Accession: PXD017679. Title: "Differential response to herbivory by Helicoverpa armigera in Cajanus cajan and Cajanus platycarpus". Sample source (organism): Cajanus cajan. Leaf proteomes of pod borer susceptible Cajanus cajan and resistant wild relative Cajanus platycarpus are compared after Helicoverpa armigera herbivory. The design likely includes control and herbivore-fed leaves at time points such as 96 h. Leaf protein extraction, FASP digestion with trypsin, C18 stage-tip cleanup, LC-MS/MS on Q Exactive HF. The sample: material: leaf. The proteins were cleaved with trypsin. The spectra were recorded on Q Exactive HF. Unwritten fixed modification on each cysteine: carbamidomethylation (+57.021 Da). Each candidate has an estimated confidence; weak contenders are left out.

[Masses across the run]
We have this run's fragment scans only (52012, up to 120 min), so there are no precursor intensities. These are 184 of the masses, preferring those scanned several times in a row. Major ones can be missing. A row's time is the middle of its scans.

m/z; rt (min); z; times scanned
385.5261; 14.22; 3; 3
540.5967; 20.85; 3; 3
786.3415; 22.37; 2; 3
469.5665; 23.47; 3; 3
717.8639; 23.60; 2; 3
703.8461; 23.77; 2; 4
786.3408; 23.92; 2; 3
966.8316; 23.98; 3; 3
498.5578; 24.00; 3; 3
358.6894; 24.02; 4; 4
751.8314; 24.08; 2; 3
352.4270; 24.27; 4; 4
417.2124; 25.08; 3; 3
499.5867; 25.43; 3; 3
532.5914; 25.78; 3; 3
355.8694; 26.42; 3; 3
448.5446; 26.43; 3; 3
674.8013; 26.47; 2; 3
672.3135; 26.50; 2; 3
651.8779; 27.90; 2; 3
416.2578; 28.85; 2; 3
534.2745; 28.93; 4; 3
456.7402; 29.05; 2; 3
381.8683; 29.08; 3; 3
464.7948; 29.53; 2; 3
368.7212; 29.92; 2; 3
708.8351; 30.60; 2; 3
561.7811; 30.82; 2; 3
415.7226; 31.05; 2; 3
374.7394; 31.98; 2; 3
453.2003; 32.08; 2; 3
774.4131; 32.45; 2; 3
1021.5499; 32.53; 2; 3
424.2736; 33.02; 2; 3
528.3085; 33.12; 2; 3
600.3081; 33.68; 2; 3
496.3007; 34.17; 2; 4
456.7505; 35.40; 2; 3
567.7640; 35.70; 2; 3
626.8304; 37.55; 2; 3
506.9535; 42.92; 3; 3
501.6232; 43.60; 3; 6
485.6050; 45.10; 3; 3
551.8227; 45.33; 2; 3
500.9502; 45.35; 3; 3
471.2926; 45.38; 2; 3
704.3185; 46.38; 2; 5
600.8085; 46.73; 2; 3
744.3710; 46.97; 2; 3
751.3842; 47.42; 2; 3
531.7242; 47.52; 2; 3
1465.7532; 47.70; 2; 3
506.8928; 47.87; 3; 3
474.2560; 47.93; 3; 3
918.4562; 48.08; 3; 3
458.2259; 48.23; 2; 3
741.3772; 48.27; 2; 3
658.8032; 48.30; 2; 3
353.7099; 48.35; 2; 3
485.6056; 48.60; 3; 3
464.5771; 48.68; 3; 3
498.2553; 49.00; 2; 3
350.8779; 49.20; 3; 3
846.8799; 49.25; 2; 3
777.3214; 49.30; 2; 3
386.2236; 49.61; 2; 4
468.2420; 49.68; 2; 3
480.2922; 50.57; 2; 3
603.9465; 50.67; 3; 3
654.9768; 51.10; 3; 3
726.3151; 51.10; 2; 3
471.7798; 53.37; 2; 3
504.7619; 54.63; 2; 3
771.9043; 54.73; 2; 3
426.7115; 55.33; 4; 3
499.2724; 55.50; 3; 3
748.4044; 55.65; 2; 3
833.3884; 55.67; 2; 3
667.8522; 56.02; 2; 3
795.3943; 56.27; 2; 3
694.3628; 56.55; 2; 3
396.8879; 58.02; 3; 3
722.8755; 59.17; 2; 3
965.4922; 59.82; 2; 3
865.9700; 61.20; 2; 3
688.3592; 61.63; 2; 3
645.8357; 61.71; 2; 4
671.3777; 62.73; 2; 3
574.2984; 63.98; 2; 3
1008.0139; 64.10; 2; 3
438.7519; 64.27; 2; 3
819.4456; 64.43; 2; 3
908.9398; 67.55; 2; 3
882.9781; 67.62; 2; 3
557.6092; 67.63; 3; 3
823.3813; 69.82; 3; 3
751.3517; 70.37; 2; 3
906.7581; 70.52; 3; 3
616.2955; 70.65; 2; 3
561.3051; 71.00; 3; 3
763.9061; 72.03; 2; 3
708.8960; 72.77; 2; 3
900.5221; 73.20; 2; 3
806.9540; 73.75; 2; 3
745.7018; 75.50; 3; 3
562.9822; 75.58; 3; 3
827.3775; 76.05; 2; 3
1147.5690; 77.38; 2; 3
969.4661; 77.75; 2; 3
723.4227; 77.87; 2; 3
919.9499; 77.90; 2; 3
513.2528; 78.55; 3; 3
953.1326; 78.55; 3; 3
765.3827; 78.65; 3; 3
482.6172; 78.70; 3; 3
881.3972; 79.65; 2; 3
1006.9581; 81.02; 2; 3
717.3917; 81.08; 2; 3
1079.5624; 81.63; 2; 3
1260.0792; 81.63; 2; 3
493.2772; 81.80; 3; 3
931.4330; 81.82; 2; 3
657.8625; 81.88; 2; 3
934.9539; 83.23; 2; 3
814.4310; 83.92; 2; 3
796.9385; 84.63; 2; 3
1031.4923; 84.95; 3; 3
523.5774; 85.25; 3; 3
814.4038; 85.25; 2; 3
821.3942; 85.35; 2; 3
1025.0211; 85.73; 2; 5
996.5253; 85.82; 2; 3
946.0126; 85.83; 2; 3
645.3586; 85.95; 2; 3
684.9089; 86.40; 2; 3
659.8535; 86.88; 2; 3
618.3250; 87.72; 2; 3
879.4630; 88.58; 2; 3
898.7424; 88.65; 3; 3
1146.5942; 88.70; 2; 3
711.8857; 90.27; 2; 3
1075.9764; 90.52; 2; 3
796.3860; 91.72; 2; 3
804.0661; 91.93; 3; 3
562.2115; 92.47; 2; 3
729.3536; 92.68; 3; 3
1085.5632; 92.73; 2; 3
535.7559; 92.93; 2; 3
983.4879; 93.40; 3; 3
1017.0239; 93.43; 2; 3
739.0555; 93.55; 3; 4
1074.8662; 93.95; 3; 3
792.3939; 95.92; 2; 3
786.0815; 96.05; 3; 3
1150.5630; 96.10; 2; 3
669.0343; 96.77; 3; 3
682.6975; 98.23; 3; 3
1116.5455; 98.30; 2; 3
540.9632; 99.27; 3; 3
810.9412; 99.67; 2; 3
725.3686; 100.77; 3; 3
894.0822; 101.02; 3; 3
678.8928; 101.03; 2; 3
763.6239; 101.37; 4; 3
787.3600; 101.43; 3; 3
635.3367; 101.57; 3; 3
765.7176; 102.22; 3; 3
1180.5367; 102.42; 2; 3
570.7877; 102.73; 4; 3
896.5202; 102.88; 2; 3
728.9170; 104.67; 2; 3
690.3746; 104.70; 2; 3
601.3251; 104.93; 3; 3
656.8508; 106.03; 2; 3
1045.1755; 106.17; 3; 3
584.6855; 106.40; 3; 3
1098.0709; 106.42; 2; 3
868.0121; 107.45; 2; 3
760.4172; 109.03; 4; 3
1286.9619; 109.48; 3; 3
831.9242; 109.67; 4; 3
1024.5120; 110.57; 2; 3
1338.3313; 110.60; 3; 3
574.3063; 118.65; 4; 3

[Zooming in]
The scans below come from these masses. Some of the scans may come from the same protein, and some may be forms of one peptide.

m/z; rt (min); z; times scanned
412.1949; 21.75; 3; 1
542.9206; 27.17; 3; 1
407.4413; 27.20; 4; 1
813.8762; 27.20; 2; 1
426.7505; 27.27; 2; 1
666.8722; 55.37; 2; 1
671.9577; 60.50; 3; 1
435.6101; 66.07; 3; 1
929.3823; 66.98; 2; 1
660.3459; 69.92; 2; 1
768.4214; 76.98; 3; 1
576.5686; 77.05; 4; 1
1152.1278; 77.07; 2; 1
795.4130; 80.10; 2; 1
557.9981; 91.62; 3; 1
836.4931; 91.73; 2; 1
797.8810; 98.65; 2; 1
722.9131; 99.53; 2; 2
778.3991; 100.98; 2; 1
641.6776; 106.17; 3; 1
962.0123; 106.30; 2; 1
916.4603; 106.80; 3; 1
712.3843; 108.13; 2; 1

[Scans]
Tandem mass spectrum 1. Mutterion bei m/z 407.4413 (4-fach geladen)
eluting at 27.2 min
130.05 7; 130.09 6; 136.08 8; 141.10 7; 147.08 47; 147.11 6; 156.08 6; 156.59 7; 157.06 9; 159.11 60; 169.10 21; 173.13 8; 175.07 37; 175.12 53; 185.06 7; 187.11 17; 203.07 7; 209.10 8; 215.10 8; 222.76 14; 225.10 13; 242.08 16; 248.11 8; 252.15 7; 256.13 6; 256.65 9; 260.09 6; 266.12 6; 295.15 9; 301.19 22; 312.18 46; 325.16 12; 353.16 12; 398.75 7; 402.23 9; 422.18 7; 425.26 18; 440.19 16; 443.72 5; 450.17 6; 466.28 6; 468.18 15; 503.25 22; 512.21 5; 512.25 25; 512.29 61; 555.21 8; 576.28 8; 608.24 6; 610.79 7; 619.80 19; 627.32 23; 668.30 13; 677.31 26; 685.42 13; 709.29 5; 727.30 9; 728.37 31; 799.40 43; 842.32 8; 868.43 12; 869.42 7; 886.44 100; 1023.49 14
Candidate sequences: {"SSVDSGAHSATDSLHR": "99%"}
From: acylaminoacyl-peptidase (KK1_040596, A0A151R6E1)
Fragment matches:
mz,ion
147.08,a2
156.59,y2^2
157.06,b2-H2O
159.11,int. SV-CO
169.10,int. SV-H2O
175.07,b2
175.12,y1
185.06,int. DS-H2O
187.11,int. SV
203.07,int. DS
209.10,int. AH
215.10,int. VD
225.10,int. HS
242.08,int. DSG-H2O
256.13,b3-H2O
256.65,y4^2
260.09,int. DSG
266.12,int. GAH
295.15,y2-NH3
312.18,y2
353.16,int. SGAH
425.26,y3
443.72,y8^2
503.25,y9-H2O^2
512.25,y9^2
512.29,y4
576.28,y11^2
610.79,y12-H2O^2
619.80,y12^2
627.32,y5
668.30,y13-H2O^2
677.31,y13^2
728.37,y6
799.40,y7
868.43,y8-H2O
869.42,y8-NH3
886.44,y8
1023.49,y9

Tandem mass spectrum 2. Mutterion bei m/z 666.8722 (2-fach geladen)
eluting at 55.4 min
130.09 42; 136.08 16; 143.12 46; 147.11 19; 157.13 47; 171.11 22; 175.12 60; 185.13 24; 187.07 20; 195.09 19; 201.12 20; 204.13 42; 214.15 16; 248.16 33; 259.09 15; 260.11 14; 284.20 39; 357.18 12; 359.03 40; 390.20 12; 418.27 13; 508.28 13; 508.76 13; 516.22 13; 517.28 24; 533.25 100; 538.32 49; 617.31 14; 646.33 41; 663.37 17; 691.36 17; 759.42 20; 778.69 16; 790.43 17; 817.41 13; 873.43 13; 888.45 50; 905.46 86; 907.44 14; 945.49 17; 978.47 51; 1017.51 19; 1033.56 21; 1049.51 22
Candidate sequences: {"ISVKDVSENLTK": "95%"}
From: acylaminoacyl-peptidase (KK1_040596, A0A151R6E1)
Fragment matches:
mz,ion
130.09,y1-NH3
147.11,y1
201.12,b2
248.16,y2
357.18,int. ENL
508.28,y9-H2O^2
508.76,y9-NH3^2
517.28,y9^2
691.36,y6
790.43,y7
905.46,y8
1033.56,y9

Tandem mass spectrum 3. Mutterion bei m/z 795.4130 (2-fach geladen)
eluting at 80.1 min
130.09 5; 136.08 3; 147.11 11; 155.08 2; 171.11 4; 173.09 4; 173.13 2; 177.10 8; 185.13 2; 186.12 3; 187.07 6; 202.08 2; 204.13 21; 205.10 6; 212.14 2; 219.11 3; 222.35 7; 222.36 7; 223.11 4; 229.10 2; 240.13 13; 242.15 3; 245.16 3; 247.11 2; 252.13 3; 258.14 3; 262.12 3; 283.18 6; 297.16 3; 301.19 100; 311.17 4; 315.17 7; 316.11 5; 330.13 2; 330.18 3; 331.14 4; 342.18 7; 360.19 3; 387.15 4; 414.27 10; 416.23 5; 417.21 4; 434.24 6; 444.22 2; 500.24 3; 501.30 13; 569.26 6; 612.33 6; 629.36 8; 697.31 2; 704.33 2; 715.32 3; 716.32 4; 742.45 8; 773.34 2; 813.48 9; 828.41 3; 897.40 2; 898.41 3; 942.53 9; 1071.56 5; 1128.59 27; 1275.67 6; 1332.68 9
Candidate sequences: {"GSLGFGEEALQSLPGK": "99%"}
From: acylaminoacyl-peptidase (KK1_040596, A0A151R6E1)
Fragment matches:
mz,ion
130.09,y1-NH3
147.11,y1
155.08,int. PG
171.11,int. LG
177.10,int. GF-CO
185.13,int. AL
186.12,y2-H2O
187.07,int. GE
204.13,y2
205.10,int. GF
240.13,b3-H2O
242.15,int. LQ
258.14,b3
262.12,int. GFG
283.18,y3-H2O
297.16,b4-H2O
301.19,y3
315.17,b4
316.11,int. GEE
330.13,int. EEA
387.15,int. GEEA
414.27,y4
444.22,b5-H2O
501.30,y5
612.33,y6-NH3
629.36,y6
742.45,y7
813.48,y8
942.53,y9
1071.56,y10
1128.59,y11
1275.67,y12
1332.68,y13

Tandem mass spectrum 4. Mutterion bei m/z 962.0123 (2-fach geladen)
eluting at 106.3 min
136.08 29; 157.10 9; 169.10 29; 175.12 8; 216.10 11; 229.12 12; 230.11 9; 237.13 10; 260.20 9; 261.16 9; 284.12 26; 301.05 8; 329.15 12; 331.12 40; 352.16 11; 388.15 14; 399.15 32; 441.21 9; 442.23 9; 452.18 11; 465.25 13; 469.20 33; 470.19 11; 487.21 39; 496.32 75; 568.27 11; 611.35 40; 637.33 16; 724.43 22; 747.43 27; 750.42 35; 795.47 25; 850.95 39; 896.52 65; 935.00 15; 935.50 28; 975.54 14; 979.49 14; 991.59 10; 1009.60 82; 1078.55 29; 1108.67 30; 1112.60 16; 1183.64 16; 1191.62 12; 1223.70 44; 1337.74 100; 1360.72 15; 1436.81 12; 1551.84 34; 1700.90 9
Candidate sequences: {"VGSQDVNDVLTAIDHVIK": "99%"}
From: acylaminoacyl-peptidase (KK1_040596, A0A151R6E1)
Fragment matches:
mz,ion
157.10,b2
216.10,int. SQ
229.12,int. ID
237.13,int. HV
260.20,y2
329.15,int. DVN
331.12,int. SQD
352.16,int. DHV
388.15,int. GSQD
442.23,int. NDVL
465.25,int. IDHV
469.20,b5-H2O
470.19,b5-NH3
487.21,b5
496.32,y4
568.27,b6-H2O
611.35,y5
724.43,y6
795.47,y7
896.52,y8
991.59,y9-H2O
1009.60,y9
1108.67,y10
1223.70,y11
1337.74,y12
1436.81,y13
1551.84,y14
Probable second peptide in the scan: EGSITSIQAVYVPADDLTDPAPATTFAHLDATTVLSR (4+), giving y1 175.12, y7 747.43, y9 975.54, y10 1112.60, y11 1183.64, y16 1700.90

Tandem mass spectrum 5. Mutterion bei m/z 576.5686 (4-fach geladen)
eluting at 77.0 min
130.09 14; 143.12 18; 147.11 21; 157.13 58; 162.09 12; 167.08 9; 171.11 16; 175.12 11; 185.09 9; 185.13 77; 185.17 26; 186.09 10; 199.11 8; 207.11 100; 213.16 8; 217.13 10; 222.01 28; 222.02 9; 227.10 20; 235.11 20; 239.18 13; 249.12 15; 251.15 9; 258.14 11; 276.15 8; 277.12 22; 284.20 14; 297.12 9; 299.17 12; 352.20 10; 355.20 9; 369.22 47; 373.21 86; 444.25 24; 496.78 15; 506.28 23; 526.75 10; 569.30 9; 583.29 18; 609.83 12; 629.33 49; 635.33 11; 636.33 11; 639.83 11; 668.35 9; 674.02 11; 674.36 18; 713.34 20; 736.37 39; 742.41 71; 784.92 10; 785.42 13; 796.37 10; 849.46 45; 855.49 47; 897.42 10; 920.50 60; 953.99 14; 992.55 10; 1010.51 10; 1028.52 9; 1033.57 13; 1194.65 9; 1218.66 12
Candidate sequences: {"IAVLGGSHGGFLTTHLIGQAPEK": "99%"}
From: acylaminoacyl-peptidase (KK1_040596, A0A151R6E1)
Fragment matches:
mz,ion
130.09,y1-NH3
143.12,int. AV-CO
147.11,y1
157.13,a2
171.11,int. AV
185.13,b2
185.17,int. VL-CO
186.09,int. GQ
199.11,int. PE-CO
213.16,int. VL
227.10,int. PE
251.15,int. HL
258.14,y2-H2O
276.15,y2
284.20,b3
299.17,int. IGQ
352.20,int. THL
355.20,y3-H2O
373.21,y3
444.25,y4
496.78,y9^2
629.33,y6
636.33,y19^3
674.02,y20^3
674.36,y20^3 iso1
742.41,y7
784.92,y15^2
785.42,y15^2 iso1
849.46,b10
855.49,y8
953.99,y19^2
992.55,y9
1194.65,y11

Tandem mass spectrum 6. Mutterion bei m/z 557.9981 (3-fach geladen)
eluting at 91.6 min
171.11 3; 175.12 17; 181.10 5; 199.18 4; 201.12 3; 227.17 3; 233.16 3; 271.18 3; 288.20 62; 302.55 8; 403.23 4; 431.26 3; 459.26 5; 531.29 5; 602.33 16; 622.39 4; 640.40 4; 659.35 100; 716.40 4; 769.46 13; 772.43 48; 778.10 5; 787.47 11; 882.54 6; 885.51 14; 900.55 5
Candidate sequences: {"VKTPTLFLLGAQDLR": "99%"}
From: acylaminoacyl-peptidase (KK1_040596, A0A151R6E1)
Fragment matches:
mz,ion
171.11,int. LG
175.12,y1
199.18,int. LL-CO
227.17,int. LL
271.18,y2-NH3
288.20,y2
403.23,y3
431.26,int. FLLG
459.26,int. PTLF
531.29,y4
602.33,y5
622.39,b6-H2O
640.40,b6
659.35,y6
769.46,b7-H2O
772.43,y7
787.47,b7
882.54,b8-H2O
885.51,y8
900.55,b8

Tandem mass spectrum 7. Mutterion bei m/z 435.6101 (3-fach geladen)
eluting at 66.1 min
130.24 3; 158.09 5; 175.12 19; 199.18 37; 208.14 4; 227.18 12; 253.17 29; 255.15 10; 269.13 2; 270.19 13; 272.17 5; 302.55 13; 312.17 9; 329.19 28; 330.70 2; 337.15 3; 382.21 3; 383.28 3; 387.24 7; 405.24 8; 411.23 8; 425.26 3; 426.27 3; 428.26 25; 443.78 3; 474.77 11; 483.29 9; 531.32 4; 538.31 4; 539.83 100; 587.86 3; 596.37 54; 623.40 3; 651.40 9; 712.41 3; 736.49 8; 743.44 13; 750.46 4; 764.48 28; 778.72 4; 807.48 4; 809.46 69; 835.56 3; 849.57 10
Candidate sequences: {"LLLRPGNLVGPR": "99%"}
From: NEDD8-activating enzyme E1 catalytic subunit (KK1_004500, A0A151STU2)
Fragment matches:
mz,ion
158.09,y1-NH3
175.12,y1
199.18,a2
227.18,b2
255.15,y2-NH3
269.13,int. PGN
270.19,int. LR
272.17,y2
312.17,y3-NH3
329.19,y3
382.21,int. PGNL
383.28,int. LLR
405.24,y8^2
411.23,y4-NH3
428.26,y4
474.77,y9-NH3^2
483.29,y9^2
531.32,y10-NH3^2
539.83,y10^2
587.86,y11-NH3^2
596.37,y11^2
712.41,y7
736.49,a7
764.48,b7
809.46,y8

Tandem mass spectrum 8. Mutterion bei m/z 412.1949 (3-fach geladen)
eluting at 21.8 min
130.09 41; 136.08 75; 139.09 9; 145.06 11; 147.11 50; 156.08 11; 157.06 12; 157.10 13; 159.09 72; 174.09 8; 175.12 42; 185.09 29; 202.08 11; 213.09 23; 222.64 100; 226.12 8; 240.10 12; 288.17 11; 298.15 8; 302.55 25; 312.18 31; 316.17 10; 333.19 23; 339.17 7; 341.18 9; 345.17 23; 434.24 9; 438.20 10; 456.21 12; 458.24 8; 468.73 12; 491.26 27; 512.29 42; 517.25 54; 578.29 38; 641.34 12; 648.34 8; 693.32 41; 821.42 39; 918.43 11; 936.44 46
Candidate sequences: {"GGSPDKDSGTWK": "99%"}
From: acylaminoacyl-peptidase (KK1_040596, A0A151R6E1)
Fragment matches:
mz,ion
130.09,y1-NH3
145.06,int. GS
147.11,y1
157.10,int. SP-CO
159.09,imm. W
174.09,a3
185.09,int. SP
202.08,b3
213.09,int. PD
316.17,y2-NH3
333.19,y2
341.18,int. PDK
345.17,y9^3
434.24,y3
456.21,int. PDKD
468.73,y8^2
491.26,y4
517.25,y9^2
578.29,y5
693.32,y6
821.42,y7
918.43,y8-H2O
936.44,y8

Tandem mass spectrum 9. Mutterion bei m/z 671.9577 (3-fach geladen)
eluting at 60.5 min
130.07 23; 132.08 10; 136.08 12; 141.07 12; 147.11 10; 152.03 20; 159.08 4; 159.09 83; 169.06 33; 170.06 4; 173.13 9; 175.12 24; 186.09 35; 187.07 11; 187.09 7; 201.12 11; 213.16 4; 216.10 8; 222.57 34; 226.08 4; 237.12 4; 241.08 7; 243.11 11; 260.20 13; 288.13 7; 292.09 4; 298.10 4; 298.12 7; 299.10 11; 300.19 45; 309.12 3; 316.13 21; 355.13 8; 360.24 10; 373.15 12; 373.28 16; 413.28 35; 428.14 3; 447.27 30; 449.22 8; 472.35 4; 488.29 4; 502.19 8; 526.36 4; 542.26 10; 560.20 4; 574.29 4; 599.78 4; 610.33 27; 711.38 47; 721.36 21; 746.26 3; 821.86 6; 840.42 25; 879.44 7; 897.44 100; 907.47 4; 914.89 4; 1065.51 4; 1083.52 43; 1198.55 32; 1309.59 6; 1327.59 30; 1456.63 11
Candidate sequences: {"GQGEWEEDWGETYSGKR": "99%"}
From: acylaminoacyl-peptidase (KK1_040596, A0A151R6E1)
Fragment matches:
mz,ion
136.08,imm. Y
159.08,int. GE-CO
159.09,imm. W
169.06,b2-NH3
175.12,y1
186.09,b2
187.07,int. GE
226.08,b3-NH3
243.11,b3
288.13,int. EW-CO
298.12,int. EW-H2O
316.13,int. EW
355.13,b4-NH3
360.24,y3
373.15,int. GEW
447.27,y4
449.22,y8^2
502.19,int. GEWE
542.26,y9^2
560.20,int. WEED
599.78,y10^2
610.33,y5
711.38,y6
821.86,y13^2
840.42,y7
879.44,y8-H2O
897.44,y8
914.89,y15^2
1065.51,y9-H2O
1083.52,y9
1198.55,y10
1309.59,y11-H2O
1327.59,y11
1456.63,y12

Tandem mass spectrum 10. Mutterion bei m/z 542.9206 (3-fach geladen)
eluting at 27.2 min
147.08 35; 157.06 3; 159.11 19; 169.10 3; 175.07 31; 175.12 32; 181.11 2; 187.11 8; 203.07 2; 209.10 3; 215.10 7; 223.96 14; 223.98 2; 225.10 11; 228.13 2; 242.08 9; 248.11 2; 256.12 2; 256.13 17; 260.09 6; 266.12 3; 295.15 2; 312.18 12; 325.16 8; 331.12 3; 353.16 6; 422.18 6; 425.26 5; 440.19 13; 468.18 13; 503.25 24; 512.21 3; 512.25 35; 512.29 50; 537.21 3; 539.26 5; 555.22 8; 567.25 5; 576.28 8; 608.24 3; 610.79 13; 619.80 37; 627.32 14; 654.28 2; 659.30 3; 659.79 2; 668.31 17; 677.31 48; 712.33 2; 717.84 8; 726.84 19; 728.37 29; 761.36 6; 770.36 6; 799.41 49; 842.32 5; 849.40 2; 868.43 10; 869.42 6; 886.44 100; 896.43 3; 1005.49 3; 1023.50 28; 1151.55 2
Same neutral mass as scan 1, at another charge and at about the same time. The peaks in common include that scan's y6, y7, y8, y9, y9^2, y11^2, y12^2 and y13^2.
Candidate sequences: {"SSVDSGAHSATDSLHR": "99%"}
From: acylaminoacyl-peptidase (KK1_040596, A0A151R6E1)
Fragment matches:
mz,ion
147.08,a2
157.06,b2-H2O
159.11,int. SV-CO
169.10,int. SV-H2O
175.07,b2
175.12,y1
181.11,int. AH-CO
187.11,int. SV
203.07,int. DS
209.10,int. AH
215.10,int. VD
225.10,int. HS
242.08,int. DSG-H2O
256.13,b3-H2O
260.09,int. DSG
266.12,int. GAH
295.15,y2-NH3
312.18,y2
331.12,int. DSGA
353.16,int. SGAH
425.26,y3
503.25,y9-H2O^2
512.25,y9^2
512.29,y4
539.26,y10-NH3^2
576.28,y11^2
610.79,y12-H2O^2
619.80,y12^2
627.32,y5
668.31,y13-H2O^2
677.31,y13^2
717.84,y14-H2O^2
726.84,y14^2
728.37,y6
761.36,y15-H2O^2
770.36,y15^2
799.41,y7
868.43,y8-H2O
886.44,y8
1005.49,y9-H2O
1023.50,y9
1151.55,y11

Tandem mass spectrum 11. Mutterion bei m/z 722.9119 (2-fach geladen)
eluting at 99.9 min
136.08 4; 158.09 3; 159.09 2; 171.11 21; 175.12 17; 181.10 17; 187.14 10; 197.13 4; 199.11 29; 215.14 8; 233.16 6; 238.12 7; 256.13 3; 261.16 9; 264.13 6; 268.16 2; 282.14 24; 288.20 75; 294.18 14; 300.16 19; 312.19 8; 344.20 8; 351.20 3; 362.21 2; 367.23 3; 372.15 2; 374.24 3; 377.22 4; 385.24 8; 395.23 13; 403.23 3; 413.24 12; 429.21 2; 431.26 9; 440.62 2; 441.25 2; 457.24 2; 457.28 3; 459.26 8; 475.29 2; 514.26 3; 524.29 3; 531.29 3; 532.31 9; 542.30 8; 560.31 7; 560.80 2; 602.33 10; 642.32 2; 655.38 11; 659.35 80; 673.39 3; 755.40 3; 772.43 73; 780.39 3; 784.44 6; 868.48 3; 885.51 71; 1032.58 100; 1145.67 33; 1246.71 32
Compared with scan 6, the neutral mass is about 227.16 Da lighter. The peaks in common include scan 6's y1, y2, y3, y4, y5, y6, y7 and y8. Moved by the same mass: that scan's b6 to 413.24 (b4 here), b7 to 560.31 (b5 here), b8 to 673.39 (b6 here).
Candidate sequences: {"TPTLFLLGAQDLR": "99%"}
From: acylaminoacyl-peptidase (KK1_040596, A0A151R6E1)
Fragment matches:
mz,ion
158.09,y1-NH3
171.11,a2
175.12,y1
181.10,b2-H2O
187.14,int. TL-CO
197.13,int. TL-H2O
199.11,b2
215.14,int. TL
233.16,int. LF-CO
261.16,int. LF
282.14,b3-H2O
288.20,y2
294.18,int. PTL-H2O
300.16,b3
312.19,int. PTL
344.20,int. TLF-H2O
362.21,int. TLF
372.15,int. GAQD
374.24,int. LFL
385.24,a4
395.23,b4-H2O
403.23,y3
413.24,b4
431.26,int. FLLG
459.26,int. PTLF
475.29,int. TLFL
514.26,y4-NH3
531.29,y4
532.31,a5
542.30,b5-H2O
560.31,b5
602.33,y5
642.32,y6-NH3
655.38,b6-H2O
659.35,y6
673.39,b6
755.40,y7-NH3
772.43,y7
868.48,y8-NH3
885.51,y8
1032.58,y9
1145.67,y10
1246.71,y11

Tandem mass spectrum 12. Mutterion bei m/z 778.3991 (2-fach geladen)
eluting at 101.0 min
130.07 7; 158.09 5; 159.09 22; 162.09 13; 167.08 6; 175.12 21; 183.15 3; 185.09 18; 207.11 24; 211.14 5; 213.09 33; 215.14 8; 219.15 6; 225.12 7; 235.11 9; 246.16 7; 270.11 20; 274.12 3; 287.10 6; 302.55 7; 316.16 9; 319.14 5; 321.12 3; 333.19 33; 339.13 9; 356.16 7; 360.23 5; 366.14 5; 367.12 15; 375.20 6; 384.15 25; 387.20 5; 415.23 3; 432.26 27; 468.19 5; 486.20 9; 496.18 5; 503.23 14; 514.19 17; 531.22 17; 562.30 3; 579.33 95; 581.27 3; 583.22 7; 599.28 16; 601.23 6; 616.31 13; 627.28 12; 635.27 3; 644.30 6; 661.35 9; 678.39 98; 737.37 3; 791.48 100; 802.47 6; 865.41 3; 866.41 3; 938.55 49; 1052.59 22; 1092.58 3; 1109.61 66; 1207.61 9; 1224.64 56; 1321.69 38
Candidate sequences: {"FSPDGNFLVFVSAR": "99%"}
From: acylaminoacyl-peptidase (KK1_040596, A0A151R6E1)
Fragment matches:
mz,ion
158.09,y1-NH3
167.08,int. SP-H2O
175.12,y1
185.09,int. SP
207.11,a2
213.09,int. PD
235.11,b2
246.16,y2
270.11,int. PDG
287.10,int. DGN
316.16,y3-NH3
319.14,int. GNF
333.19,y3
360.23,int. FLV
375.20,int. NFL
384.15,int. PDGN
415.23,y4-NH3
432.26,y4
486.20,b5-H2O
531.22,int. PDGNF
562.30,y5-NH3
579.33,y5
601.23,b6-NH3
644.30,int. PDGNFL
661.35,y12^2
678.39,y6
791.48,y7
938.55,y8
1052.59,y9
1092.58,y10-NH3
1109.61,y10
1207.61,y11-NH3
1224.64,y11
1321.69,y12

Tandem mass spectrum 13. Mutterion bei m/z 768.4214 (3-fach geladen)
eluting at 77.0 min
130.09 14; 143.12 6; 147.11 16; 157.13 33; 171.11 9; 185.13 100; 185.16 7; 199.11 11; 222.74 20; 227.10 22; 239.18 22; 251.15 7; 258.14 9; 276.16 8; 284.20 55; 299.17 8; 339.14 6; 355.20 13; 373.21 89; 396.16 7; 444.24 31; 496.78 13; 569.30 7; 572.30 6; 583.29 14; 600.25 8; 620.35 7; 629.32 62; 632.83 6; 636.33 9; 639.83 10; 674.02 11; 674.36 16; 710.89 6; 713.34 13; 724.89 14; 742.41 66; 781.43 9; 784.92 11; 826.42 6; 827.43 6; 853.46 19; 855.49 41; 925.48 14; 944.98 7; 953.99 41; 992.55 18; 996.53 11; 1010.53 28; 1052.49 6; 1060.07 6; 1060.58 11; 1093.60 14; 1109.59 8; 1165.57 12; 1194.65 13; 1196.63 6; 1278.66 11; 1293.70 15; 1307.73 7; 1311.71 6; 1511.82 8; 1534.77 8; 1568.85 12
The same neutral mass as scan 5, in a different charge state and at about the same time. Recurring here: scan 5's y7, y8, y9, y9^2, y11, y15^2, y19^2 and y20^3.
Candidate sequences: {"IAVLGGSHGGFLTTHLIGQAPEK": "99%"}
From: acylaminoacyl-peptidase (KK1_040596, A0A151R6E1)
Fragment matches:
mz,ion
130.09,y1-NH3
143.12,int. AV-CO
147.11,y1
157.13,a2
171.11,int. AV
185.13,b2
199.11,int. PE-CO
227.10,int. PE
251.15,int. HL
258.14,y2-H2O
276.16,y2
284.20,b3
299.17,int. IGQ
339.14,int. GGSH
355.20,y3-H2O
373.21,y3
444.24,y4
496.78,y9^2
572.30,y5
629.32,y6
674.02,y20^3
674.36,y20^3 iso1
724.89,b15^2
742.41,y7
781.43,b16^2
784.92,y15^2
853.46,y16^2
855.49,y8
925.48,y18^2
944.98,y19-H2O^2
953.99,y19^2
992.55,y9
996.53,b11
1010.53,y20^2
1060.07,y21^2
1060.58,y21^2 iso1
1093.60,y10
1194.65,y11
1293.70,b14-H2O
1307.73,y12
1311.71,b14
1511.82,y14
1568.85,y15

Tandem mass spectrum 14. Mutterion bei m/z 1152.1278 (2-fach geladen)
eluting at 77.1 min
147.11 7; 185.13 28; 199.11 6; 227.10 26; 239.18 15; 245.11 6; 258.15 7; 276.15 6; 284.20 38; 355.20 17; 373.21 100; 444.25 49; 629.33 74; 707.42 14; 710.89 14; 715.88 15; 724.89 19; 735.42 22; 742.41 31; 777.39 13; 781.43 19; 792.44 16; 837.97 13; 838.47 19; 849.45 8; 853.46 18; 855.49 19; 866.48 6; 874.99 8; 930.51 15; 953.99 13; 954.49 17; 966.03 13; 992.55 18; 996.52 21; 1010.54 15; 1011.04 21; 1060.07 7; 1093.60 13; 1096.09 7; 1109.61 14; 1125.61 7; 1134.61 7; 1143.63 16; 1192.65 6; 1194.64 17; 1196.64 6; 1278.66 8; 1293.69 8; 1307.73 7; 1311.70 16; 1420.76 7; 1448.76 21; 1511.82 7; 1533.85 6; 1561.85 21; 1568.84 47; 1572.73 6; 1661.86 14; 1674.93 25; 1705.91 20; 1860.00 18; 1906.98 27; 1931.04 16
Same neutral mass as scan 13, at another charge and at about the same time. The peaks in common include scan 13's y11, y12, y14, y15, y16^2, y19^2, y20^2 and y21^2.
Candidate sequences: {"IAVLGGSHGGFLTTHLIGQAPEK": "99%"}
From: acylaminoacyl-peptidase (KK1_040596, A0A151R6E1)
Fragment matches:
mz,ion
147.11,y1
185.13,b2
199.11,int. PE-CO
227.10,int. PE
258.15,y2-H2O
276.15,y2
284.20,b3
355.20,y3-H2O
373.21,y3
444.25,y4
629.33,y6
707.42,a8
715.88,b15-H2O^2
724.89,b15^2
735.42,b8
742.41,y7
781.43,b16^2
792.44,b9
837.97,b17^2
838.47,y8-NH3
849.45,b10
853.46,y16^2
855.49,y8
866.48,b18^2
930.51,b19^2
953.99,y19^2
954.49,y19^2 iso1
966.03,b20^2
992.55,y9
996.52,b11
1010.54,y20^2
1011.04,y20^2 iso1
1060.07,y21^2
1093.60,y10
1109.61,b12
1143.63,precursor-NH3^2
1192.65,b13-H2O
1194.64,y11
1293.69,b14-H2O
1307.73,y12
1311.70,b14
1448.76,b15
1511.82,y14
1533.85,a16
1561.85,b16
1568.84,y15
1674.93,b17
1705.91,y16
1860.00,b19
1906.98,y19
1931.04,b20

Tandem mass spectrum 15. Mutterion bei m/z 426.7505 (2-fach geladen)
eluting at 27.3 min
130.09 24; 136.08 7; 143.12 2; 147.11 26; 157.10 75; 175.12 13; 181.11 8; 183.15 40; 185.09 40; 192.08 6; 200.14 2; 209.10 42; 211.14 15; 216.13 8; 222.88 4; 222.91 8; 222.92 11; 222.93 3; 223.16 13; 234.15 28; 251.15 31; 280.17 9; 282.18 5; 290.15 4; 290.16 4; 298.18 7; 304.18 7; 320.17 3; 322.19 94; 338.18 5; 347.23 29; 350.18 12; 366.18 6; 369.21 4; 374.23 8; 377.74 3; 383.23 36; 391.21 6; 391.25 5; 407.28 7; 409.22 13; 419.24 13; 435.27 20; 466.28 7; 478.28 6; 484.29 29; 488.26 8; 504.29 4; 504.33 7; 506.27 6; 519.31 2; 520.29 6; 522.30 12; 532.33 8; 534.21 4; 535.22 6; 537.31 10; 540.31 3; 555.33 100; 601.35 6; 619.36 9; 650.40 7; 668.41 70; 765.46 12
Candidate sequences: {"SPIAHLSK": "99%"}
From: acylaminoacyl-peptidase (KK1_040596, A0A151R6E1)
Fragment matches:
mz,ion
130.09,y1-NH3
147.11,y1
157.10,a2
181.11,int. AH-CO
183.15,int. PI-CO
185.09,b2
209.10,int. AH
211.14,int. PI
216.13,y2-H2O
223.16,int. HL-CO
234.15,y2
251.15,int. HL
280.17,b3-H2O
282.18,int. PIA
298.18,b3
320.17,int. HLS-H2O
322.19,int. IAH
338.18,int. HLS
347.23,y3
369.21,b4
374.23,y7-H2O^2
383.23,y7^2
409.22,int. AHLS
419.24,int. PIAH
435.27,int. IAHL
466.28,y4-H2O
478.28,a5
484.29,y4
488.26,b5-H2O
506.27,b5
532.33,int. PIAHL
537.31,y5-H2O
555.33,y5
601.35,b6-H2O
619.36,b6
650.40,y6-H2O
668.41,y6
765.46,y7

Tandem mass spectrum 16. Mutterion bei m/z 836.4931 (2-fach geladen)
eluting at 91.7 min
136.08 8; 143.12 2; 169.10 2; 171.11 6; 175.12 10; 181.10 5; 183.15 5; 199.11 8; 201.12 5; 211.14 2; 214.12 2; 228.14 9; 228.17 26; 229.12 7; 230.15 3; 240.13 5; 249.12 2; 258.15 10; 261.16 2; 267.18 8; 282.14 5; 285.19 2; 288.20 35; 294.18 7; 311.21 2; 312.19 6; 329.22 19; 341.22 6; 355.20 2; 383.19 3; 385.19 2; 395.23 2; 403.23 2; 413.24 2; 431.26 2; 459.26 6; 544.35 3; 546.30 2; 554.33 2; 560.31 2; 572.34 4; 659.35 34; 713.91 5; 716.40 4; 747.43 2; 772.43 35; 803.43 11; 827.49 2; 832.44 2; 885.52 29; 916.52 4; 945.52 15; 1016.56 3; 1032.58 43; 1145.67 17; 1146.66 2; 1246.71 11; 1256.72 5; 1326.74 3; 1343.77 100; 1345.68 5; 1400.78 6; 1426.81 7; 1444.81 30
Same neutral mass as scan 6, in a different charge state and at about the same time. The peaks in common include scan 6's y1, y2, y3, y6, y7 and y8.
Candidate sequences: {"VKTPTLFLLGAQDLR": "99%"}
From: acylaminoacyl-peptidase (KK1_040596, A0A151R6E1)
Fragment matches:
mz,ion
143.12,int. LG-CO
171.11,int. LG
175.12,y1
181.10,int. TP-H2O
199.11,int. TP
201.12,int. DL-CO
211.14,b2-NH3
228.17,b2
229.12,int. DL
230.15,int. KT
261.16,int. LF
288.20,y2
311.21,b3-H2O
312.19,b3-NH3
329.22,b3
403.23,y3
413.24,int. TPTL
431.26,int. FLLG
459.26,int. PTLF
572.34,int. PTLFL
659.35,y6
713.91,y13-H2O^2
772.43,y7
827.49,precursor-H2O^2
885.52,y8
1032.58,y9
1145.67,y10
1246.71,y11
1326.74,y12-NH3
1343.77,y12
1426.81,y13-H2O
1444.81,y13

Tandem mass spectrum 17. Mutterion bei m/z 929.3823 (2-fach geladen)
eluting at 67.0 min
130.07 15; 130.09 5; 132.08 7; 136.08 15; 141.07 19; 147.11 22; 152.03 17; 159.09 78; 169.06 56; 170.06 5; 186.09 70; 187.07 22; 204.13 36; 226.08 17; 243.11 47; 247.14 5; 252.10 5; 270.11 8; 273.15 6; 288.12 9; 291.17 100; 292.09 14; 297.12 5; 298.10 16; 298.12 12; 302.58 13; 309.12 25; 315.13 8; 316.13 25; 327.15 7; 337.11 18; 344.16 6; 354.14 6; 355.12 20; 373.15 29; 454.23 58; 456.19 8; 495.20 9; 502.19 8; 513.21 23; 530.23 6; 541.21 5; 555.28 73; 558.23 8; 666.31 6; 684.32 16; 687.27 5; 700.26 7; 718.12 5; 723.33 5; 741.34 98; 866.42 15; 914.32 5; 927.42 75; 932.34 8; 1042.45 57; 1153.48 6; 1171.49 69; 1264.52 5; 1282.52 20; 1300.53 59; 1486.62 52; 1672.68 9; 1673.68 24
Relative to scan 9, this peptide measures about 156.10 Da lighter. Recurring here: that scan's b2 and b3. Moved by the same mass: scan 9's y3 to 204.13 (y2 here), y4 to 291.17 (y3 here), y5 to 454.23 (y4 here), y6 to 555.28 (y5 here), y7 to 684.32 (y6 here).
Candidate sequences: {"GQGEWEEDWGETYSGK": "99%"}
From: acylaminoacyl-peptidase (KK1_040596, A0A151R6E1)
Fragment matches:
mz,ion
130.09,y1-NH3
136.08,imm. Y
147.11,y1
159.09,imm. W
169.06,b2-NH3
186.09,b2
187.07,int. GE
204.13,y2
226.08,b3-NH3
243.11,b3
270.11,int. GET-H2O
273.15,y3-H2O
288.12,int. GET
291.17,y3
297.12,int. QGE-H2O
298.12,int. EW-H2O
315.13,int. QGE
316.13,int. EW
354.14,b4-H2O
355.12,b4-NH3
373.15,int. GEW
454.23,y4
502.19,int. GEWE
530.23,a5
541.21,b5-NH3
555.28,y5
558.23,b5
666.31,y6-H2O
684.32,y6
687.27,b6
723.33,y7-H2O
741.34,y7
914.32,b8-NH3
927.42,y8
1042.45,y9
1153.48,y10-H2O
1171.49,y10
1282.52,y11-H2O
1300.53,y11
1486.62,y12
1672.68,y14

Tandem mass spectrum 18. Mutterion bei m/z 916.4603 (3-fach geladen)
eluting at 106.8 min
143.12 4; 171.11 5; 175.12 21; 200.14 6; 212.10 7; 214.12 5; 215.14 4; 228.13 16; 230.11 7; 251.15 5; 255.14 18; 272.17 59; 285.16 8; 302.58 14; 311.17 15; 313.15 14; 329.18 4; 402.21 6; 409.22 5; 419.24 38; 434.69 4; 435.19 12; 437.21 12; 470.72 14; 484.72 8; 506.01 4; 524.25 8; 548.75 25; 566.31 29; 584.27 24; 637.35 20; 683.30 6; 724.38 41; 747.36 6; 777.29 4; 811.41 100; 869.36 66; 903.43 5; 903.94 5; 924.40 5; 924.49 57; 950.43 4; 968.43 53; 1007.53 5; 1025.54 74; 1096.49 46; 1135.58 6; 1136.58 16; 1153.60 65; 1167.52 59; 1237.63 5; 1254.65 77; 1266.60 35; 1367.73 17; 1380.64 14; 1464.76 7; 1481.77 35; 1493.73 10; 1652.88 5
Candidate sequences: {"ADIHSTEDVQAVNLTQTISSAFFPR": "99%"}
From: acylaminoacyl-peptidase (KK1_040596, A0A151R6E1)
Fragment matches:
mz,ion
143.12,int. AV-CO
171.11,int. AV
175.12,y1
200.14,int. VQ-CO
212.10,int. TQ-H2O
214.12,int. VN
215.14,int. LT
228.13,int. VQ
230.11,int. TQ
251.15,int. IH
255.14,y2-NH3
272.17,y2
285.16,int. AVN
311.17,int. NLT-H2O
313.15,b6^2
329.18,int. NLT
402.21,y3-NH3
409.22,a4
419.24,y3
435.19,b8^2
437.21,b4
484.72,b9^2
524.25,b5
548.75,b10^2
566.31,y4
584.27,b11^2
637.35,y5
724.38,y6
747.36,b14^2
811.41,y7
869.36,b8
903.43,b17-H2O^2
924.49,y8
950.43,b9-H2O
968.43,b9
1007.53,y9-H2O
1025.54,y9
1096.49,b10
1135.58,y10-H2O
1136.58,y10-NH3
1153.60,y10
1167.52,b11
1237.63,y11-NH3
1254.65,y11
1266.60,b12
1367.73,y12
1380.64,b13
1464.76,y13-NH3
1481.77,y13
1493.73,b14

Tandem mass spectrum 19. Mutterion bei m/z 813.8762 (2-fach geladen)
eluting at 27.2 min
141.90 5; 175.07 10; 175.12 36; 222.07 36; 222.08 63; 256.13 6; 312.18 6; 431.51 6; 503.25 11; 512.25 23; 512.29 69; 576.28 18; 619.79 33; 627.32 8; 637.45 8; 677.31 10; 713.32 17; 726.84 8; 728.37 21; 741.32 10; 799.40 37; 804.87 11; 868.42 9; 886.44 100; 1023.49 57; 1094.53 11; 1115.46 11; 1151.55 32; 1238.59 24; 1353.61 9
Same neutral mass as scan 1, at another charge and at about the same time. The peaks in common include that scan's y6, y7, y8, y9, y9^2, y11^2, y12^2 and y13^2.
Candidate sequences: {"SSVDSGAHSATDSLHR": "99%"}
From: acylaminoacyl-peptidase (KK1_040596, A0A151R6E1)
Fragment matches:
mz,ion
175.07,b2
175.12,y1
256.13,b3-H2O
312.18,y2
503.25,y9-H2O^2
512.25,y9^2
512.29,y4
576.28,y11^2
619.79,y12^2
627.32,y5
677.31,y13^2
713.32,a8
726.84,y14^2
728.37,y6
741.32,b8
799.40,y7
804.87,precursor-H2O^2
868.42,y8-H2O
886.44,y8
1023.49,y9
1094.53,y10
1115.46,b12
1151.55,y11
1238.59,y12
1353.61,y13

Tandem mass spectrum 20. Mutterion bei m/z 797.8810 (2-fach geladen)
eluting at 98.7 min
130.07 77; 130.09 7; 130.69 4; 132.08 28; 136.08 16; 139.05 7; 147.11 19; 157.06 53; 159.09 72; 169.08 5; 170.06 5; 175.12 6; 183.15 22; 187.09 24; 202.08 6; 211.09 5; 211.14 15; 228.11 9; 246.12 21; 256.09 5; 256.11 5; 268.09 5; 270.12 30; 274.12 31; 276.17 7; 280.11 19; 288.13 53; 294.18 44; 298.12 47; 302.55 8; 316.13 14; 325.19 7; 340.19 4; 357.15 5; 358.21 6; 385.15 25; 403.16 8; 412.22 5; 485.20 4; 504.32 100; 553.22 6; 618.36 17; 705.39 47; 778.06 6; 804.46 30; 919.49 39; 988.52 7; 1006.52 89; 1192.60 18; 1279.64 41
Candidate sequences: {"EWSWSDVSNPIFK": "99%"}
From: acylaminoacyl-peptidase (KK1_040596, A0A151R6E1)
Fragment matches:
mz,ion
130.09,y1-NH3
147.11,y1
159.09,imm. W
183.15,int. PI-CO
202.08,int. SN
211.14,int. PI
246.12,int. WS-CO
256.11,int. WS-H2O
274.12,int. WS
276.17,y2-H2O
288.13,a2
294.18,y2
298.12,b2-H2O
316.13,b2
325.19,int. NPI
358.21,int. PIF
385.15,b3-H2O
403.16,b3
412.22,int. SNPI
504.32,y4
618.36,y5
705.39,y6
804.46,y7
919.49,y8
988.52,y9-H2O
1006.52,y9
1192.60,y10
1279.64,y11

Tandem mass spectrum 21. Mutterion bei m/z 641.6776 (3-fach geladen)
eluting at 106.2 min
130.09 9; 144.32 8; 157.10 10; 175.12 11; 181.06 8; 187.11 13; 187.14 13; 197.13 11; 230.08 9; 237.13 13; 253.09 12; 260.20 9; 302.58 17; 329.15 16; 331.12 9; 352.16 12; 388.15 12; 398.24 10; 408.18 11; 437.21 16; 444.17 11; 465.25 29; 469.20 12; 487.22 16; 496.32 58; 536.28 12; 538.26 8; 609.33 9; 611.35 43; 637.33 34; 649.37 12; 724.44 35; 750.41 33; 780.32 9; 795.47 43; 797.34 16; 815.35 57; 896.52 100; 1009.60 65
The same neutral mass as scan 4, at another charge and at about the same time. Shared peaks include scan 4's b5, y2, y4, y5, y6, y7, y8 and y9.
Candidate sequences: {"VGSQDVNDVLTAIDHVIK": "99%"}
From: acylaminoacyl-peptidase (KK1_040596, A0A151R6E1)
Fragment matches:
mz,ion
130.09,y1-NH3
157.10,b2
230.08,int. ND
237.13,int. HV
253.09,int. DH
260.20,y2
329.15,int. DVN
331.12,int. SQD
352.16,int. DHV
388.15,int. GSQD
398.24,y7^2
437.21,int. AIDH
444.17,int. DVND
465.25,int. IDHV
469.20,b5-H2O
487.22,b5
496.32,y4
611.35,y5
724.44,y6
795.47,y7
797.34,b8-H2O
815.35,b8
896.52,y8
1009.60,y9

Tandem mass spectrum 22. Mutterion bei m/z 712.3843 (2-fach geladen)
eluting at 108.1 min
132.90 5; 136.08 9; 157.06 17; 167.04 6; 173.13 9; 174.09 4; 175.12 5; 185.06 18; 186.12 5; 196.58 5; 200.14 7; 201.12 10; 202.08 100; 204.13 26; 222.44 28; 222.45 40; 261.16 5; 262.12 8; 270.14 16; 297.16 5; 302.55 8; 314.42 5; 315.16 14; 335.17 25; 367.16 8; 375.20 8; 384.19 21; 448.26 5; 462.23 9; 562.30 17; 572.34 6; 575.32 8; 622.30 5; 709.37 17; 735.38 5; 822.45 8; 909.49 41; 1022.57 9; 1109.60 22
Candidate sequences: {"SNLSLSLFNLMGK": "99%"}
From: NEDD8-activating enzyme E1 catalytic subunit (KK1_004500, A0A151STU2)
Fragment matches:
mz,ion
173.13,int. LS-CO
174.09,a2
185.06,b2-NH3
186.12,y2-H2O
201.12,int. LS
202.08,b2
204.13,y2
261.16,int. LF
262.12,int. FN
297.16,b3-H2O
315.16,b3
335.17,y3
375.20,int. LFN
384.19,b4-H2O
448.26,y4
462.23,int. SLFN
562.30,y5
709.37,y6
822.45,y7
909.49,y8
1022.57,y9
1109.60,y10

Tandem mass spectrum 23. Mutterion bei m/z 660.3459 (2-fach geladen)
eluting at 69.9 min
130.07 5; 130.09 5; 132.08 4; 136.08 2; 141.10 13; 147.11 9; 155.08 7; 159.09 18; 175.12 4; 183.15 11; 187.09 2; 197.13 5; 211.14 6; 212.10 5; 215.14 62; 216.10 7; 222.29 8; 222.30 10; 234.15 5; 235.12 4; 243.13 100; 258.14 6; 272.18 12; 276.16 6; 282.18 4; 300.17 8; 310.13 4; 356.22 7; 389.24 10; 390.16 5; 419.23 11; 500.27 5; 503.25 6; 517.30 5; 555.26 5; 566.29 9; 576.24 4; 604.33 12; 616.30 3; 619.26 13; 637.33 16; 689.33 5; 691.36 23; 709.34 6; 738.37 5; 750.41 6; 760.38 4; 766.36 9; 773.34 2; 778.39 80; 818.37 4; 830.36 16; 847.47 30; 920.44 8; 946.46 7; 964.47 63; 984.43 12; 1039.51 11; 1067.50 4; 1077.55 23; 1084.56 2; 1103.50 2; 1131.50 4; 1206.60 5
Candidate sequences: {"LEIWSSSQLEK": "99%"}
From: acylaminoacyl-peptidase (KK1_040596, A0A151R6E1)
Fragment matches:
mz,ion
130.09,y1-NH3
147.11,y1
159.09,imm. W
215.14,a2
216.10,int. SQ
243.13,b2
258.14,y2-H2O
272.18,int. IW-CO
276.16,y2
300.17,int. IW
356.22,b3
389.24,y3
390.16,int. SSSQ
500.27,y4-NH3
517.30,y4
604.33,y5
691.36,y6
760.38,y7-H2O
778.39,y7
946.46,y8-H2O
964.47,y8
1077.55,y9
1206.60,y10

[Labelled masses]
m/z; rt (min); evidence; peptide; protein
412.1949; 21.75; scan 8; GGSPDKDSGTWK; acylaminoacyl-peptidase (A0A151R6E1)
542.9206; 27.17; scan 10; SSVDSGAHSATDSLHR; acylaminoacyl-peptidase (A0A151R6E1)
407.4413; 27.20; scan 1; SSVDSGAHSATDSLHR; acylaminoacyl-peptidase (A0A151R6E1)
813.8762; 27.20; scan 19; SSVDSGAHSATDSLHR; acylaminoacyl-peptidase (A0A151R6E1)
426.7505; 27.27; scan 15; SPIAHLSK; acylaminoacyl-peptidase (A0A151R6E1)
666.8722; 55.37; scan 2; ISVKDVSENLTK; acylaminoacyl-peptidase (A0A151R6E1)
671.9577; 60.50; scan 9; GQGEWEEDWGETYSGKR; acylaminoacyl-peptidase (A0A151R6E1)
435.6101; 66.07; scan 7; LLLRPGNLVGPR; NEDD8-activating enzyme E1 catalytic subunit (A0A151STU2)
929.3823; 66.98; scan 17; GQGEWEEDWGETYSGK; acylaminoacyl-peptidase (A0A151R6E1)
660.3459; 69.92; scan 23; LEIWSSSQLEK; acylaminoacyl-peptidase (A0A151R6E1)
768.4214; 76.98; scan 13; IAVLGGSHGGFLTTHLIGQAPEK; acylaminoacyl-peptidase (A0A151R6E1)
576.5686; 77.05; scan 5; IAVLGGSHGGFLTTHLIGQAPEK; acylaminoacyl-peptidase (A0A151R6E1)
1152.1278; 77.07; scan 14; IAVLGGSHGGFLTTHLIGQAPEK; acylaminoacyl-peptidase (A0A151R6E1)
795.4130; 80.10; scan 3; GSLGFGEEALQSLPGK; acylaminoacyl-peptidase (A0A151R6E1)
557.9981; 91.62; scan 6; VKTPTLFLLGAQDLR; acylaminoacyl-peptidase (A0A151R6E1)
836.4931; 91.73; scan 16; VKTPTLFLLGAQDLR; acylaminoacyl-peptidase (A0A151R6E1)
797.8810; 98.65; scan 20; EWSWSDVSNPIFK; acylaminoacyl-peptidase (A0A151R6E1)
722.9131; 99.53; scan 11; TPTLFLLGAQDLR; acylaminoacyl-peptidase (A0A151R6E1)
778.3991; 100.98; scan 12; FSPDGNFLVFVSAR; acylaminoacyl-peptidase (A0A151R6E1)
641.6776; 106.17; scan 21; VGSQDVNDVLTAIDHVIK; acylaminoacyl-peptidase (A0A151R6E1)
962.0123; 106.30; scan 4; VGSQDVNDVLTAIDHVIK; acylaminoacyl-peptidase (A0A151R6E1)
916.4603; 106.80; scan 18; ADIHSTEDVQAVNLTQTISSAFFPR; acylaminoacyl-peptidase (A0A151R6E1)
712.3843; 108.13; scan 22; SNLSLSLFNLMGK; NEDD8-activating enzyme E1 catalytic subunit (A0A151STU2)

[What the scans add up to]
- Scans 1, 2, 3, 4, 5, 6, 8, 9, 10, 11, 12, 13, 14, 15, 16, 17, 18, 19, 20, 21 and 23: 15 peptides of acylaminoacyl-peptidase (KK1_040596, A0A151R6E1). These scans cover residues 115-125, 178-206, 284-338, 460-472, 491-502, 563-596, 605-627 and 682-704 of its 758 residues.
- Scans 7 and 22: 2 peptides of NEDD8-activating enzyme E1 catalytic subunit (KK1_004500, A0A151STU2). These scans cover residues 14-25 and 371-383 of its 427 residues.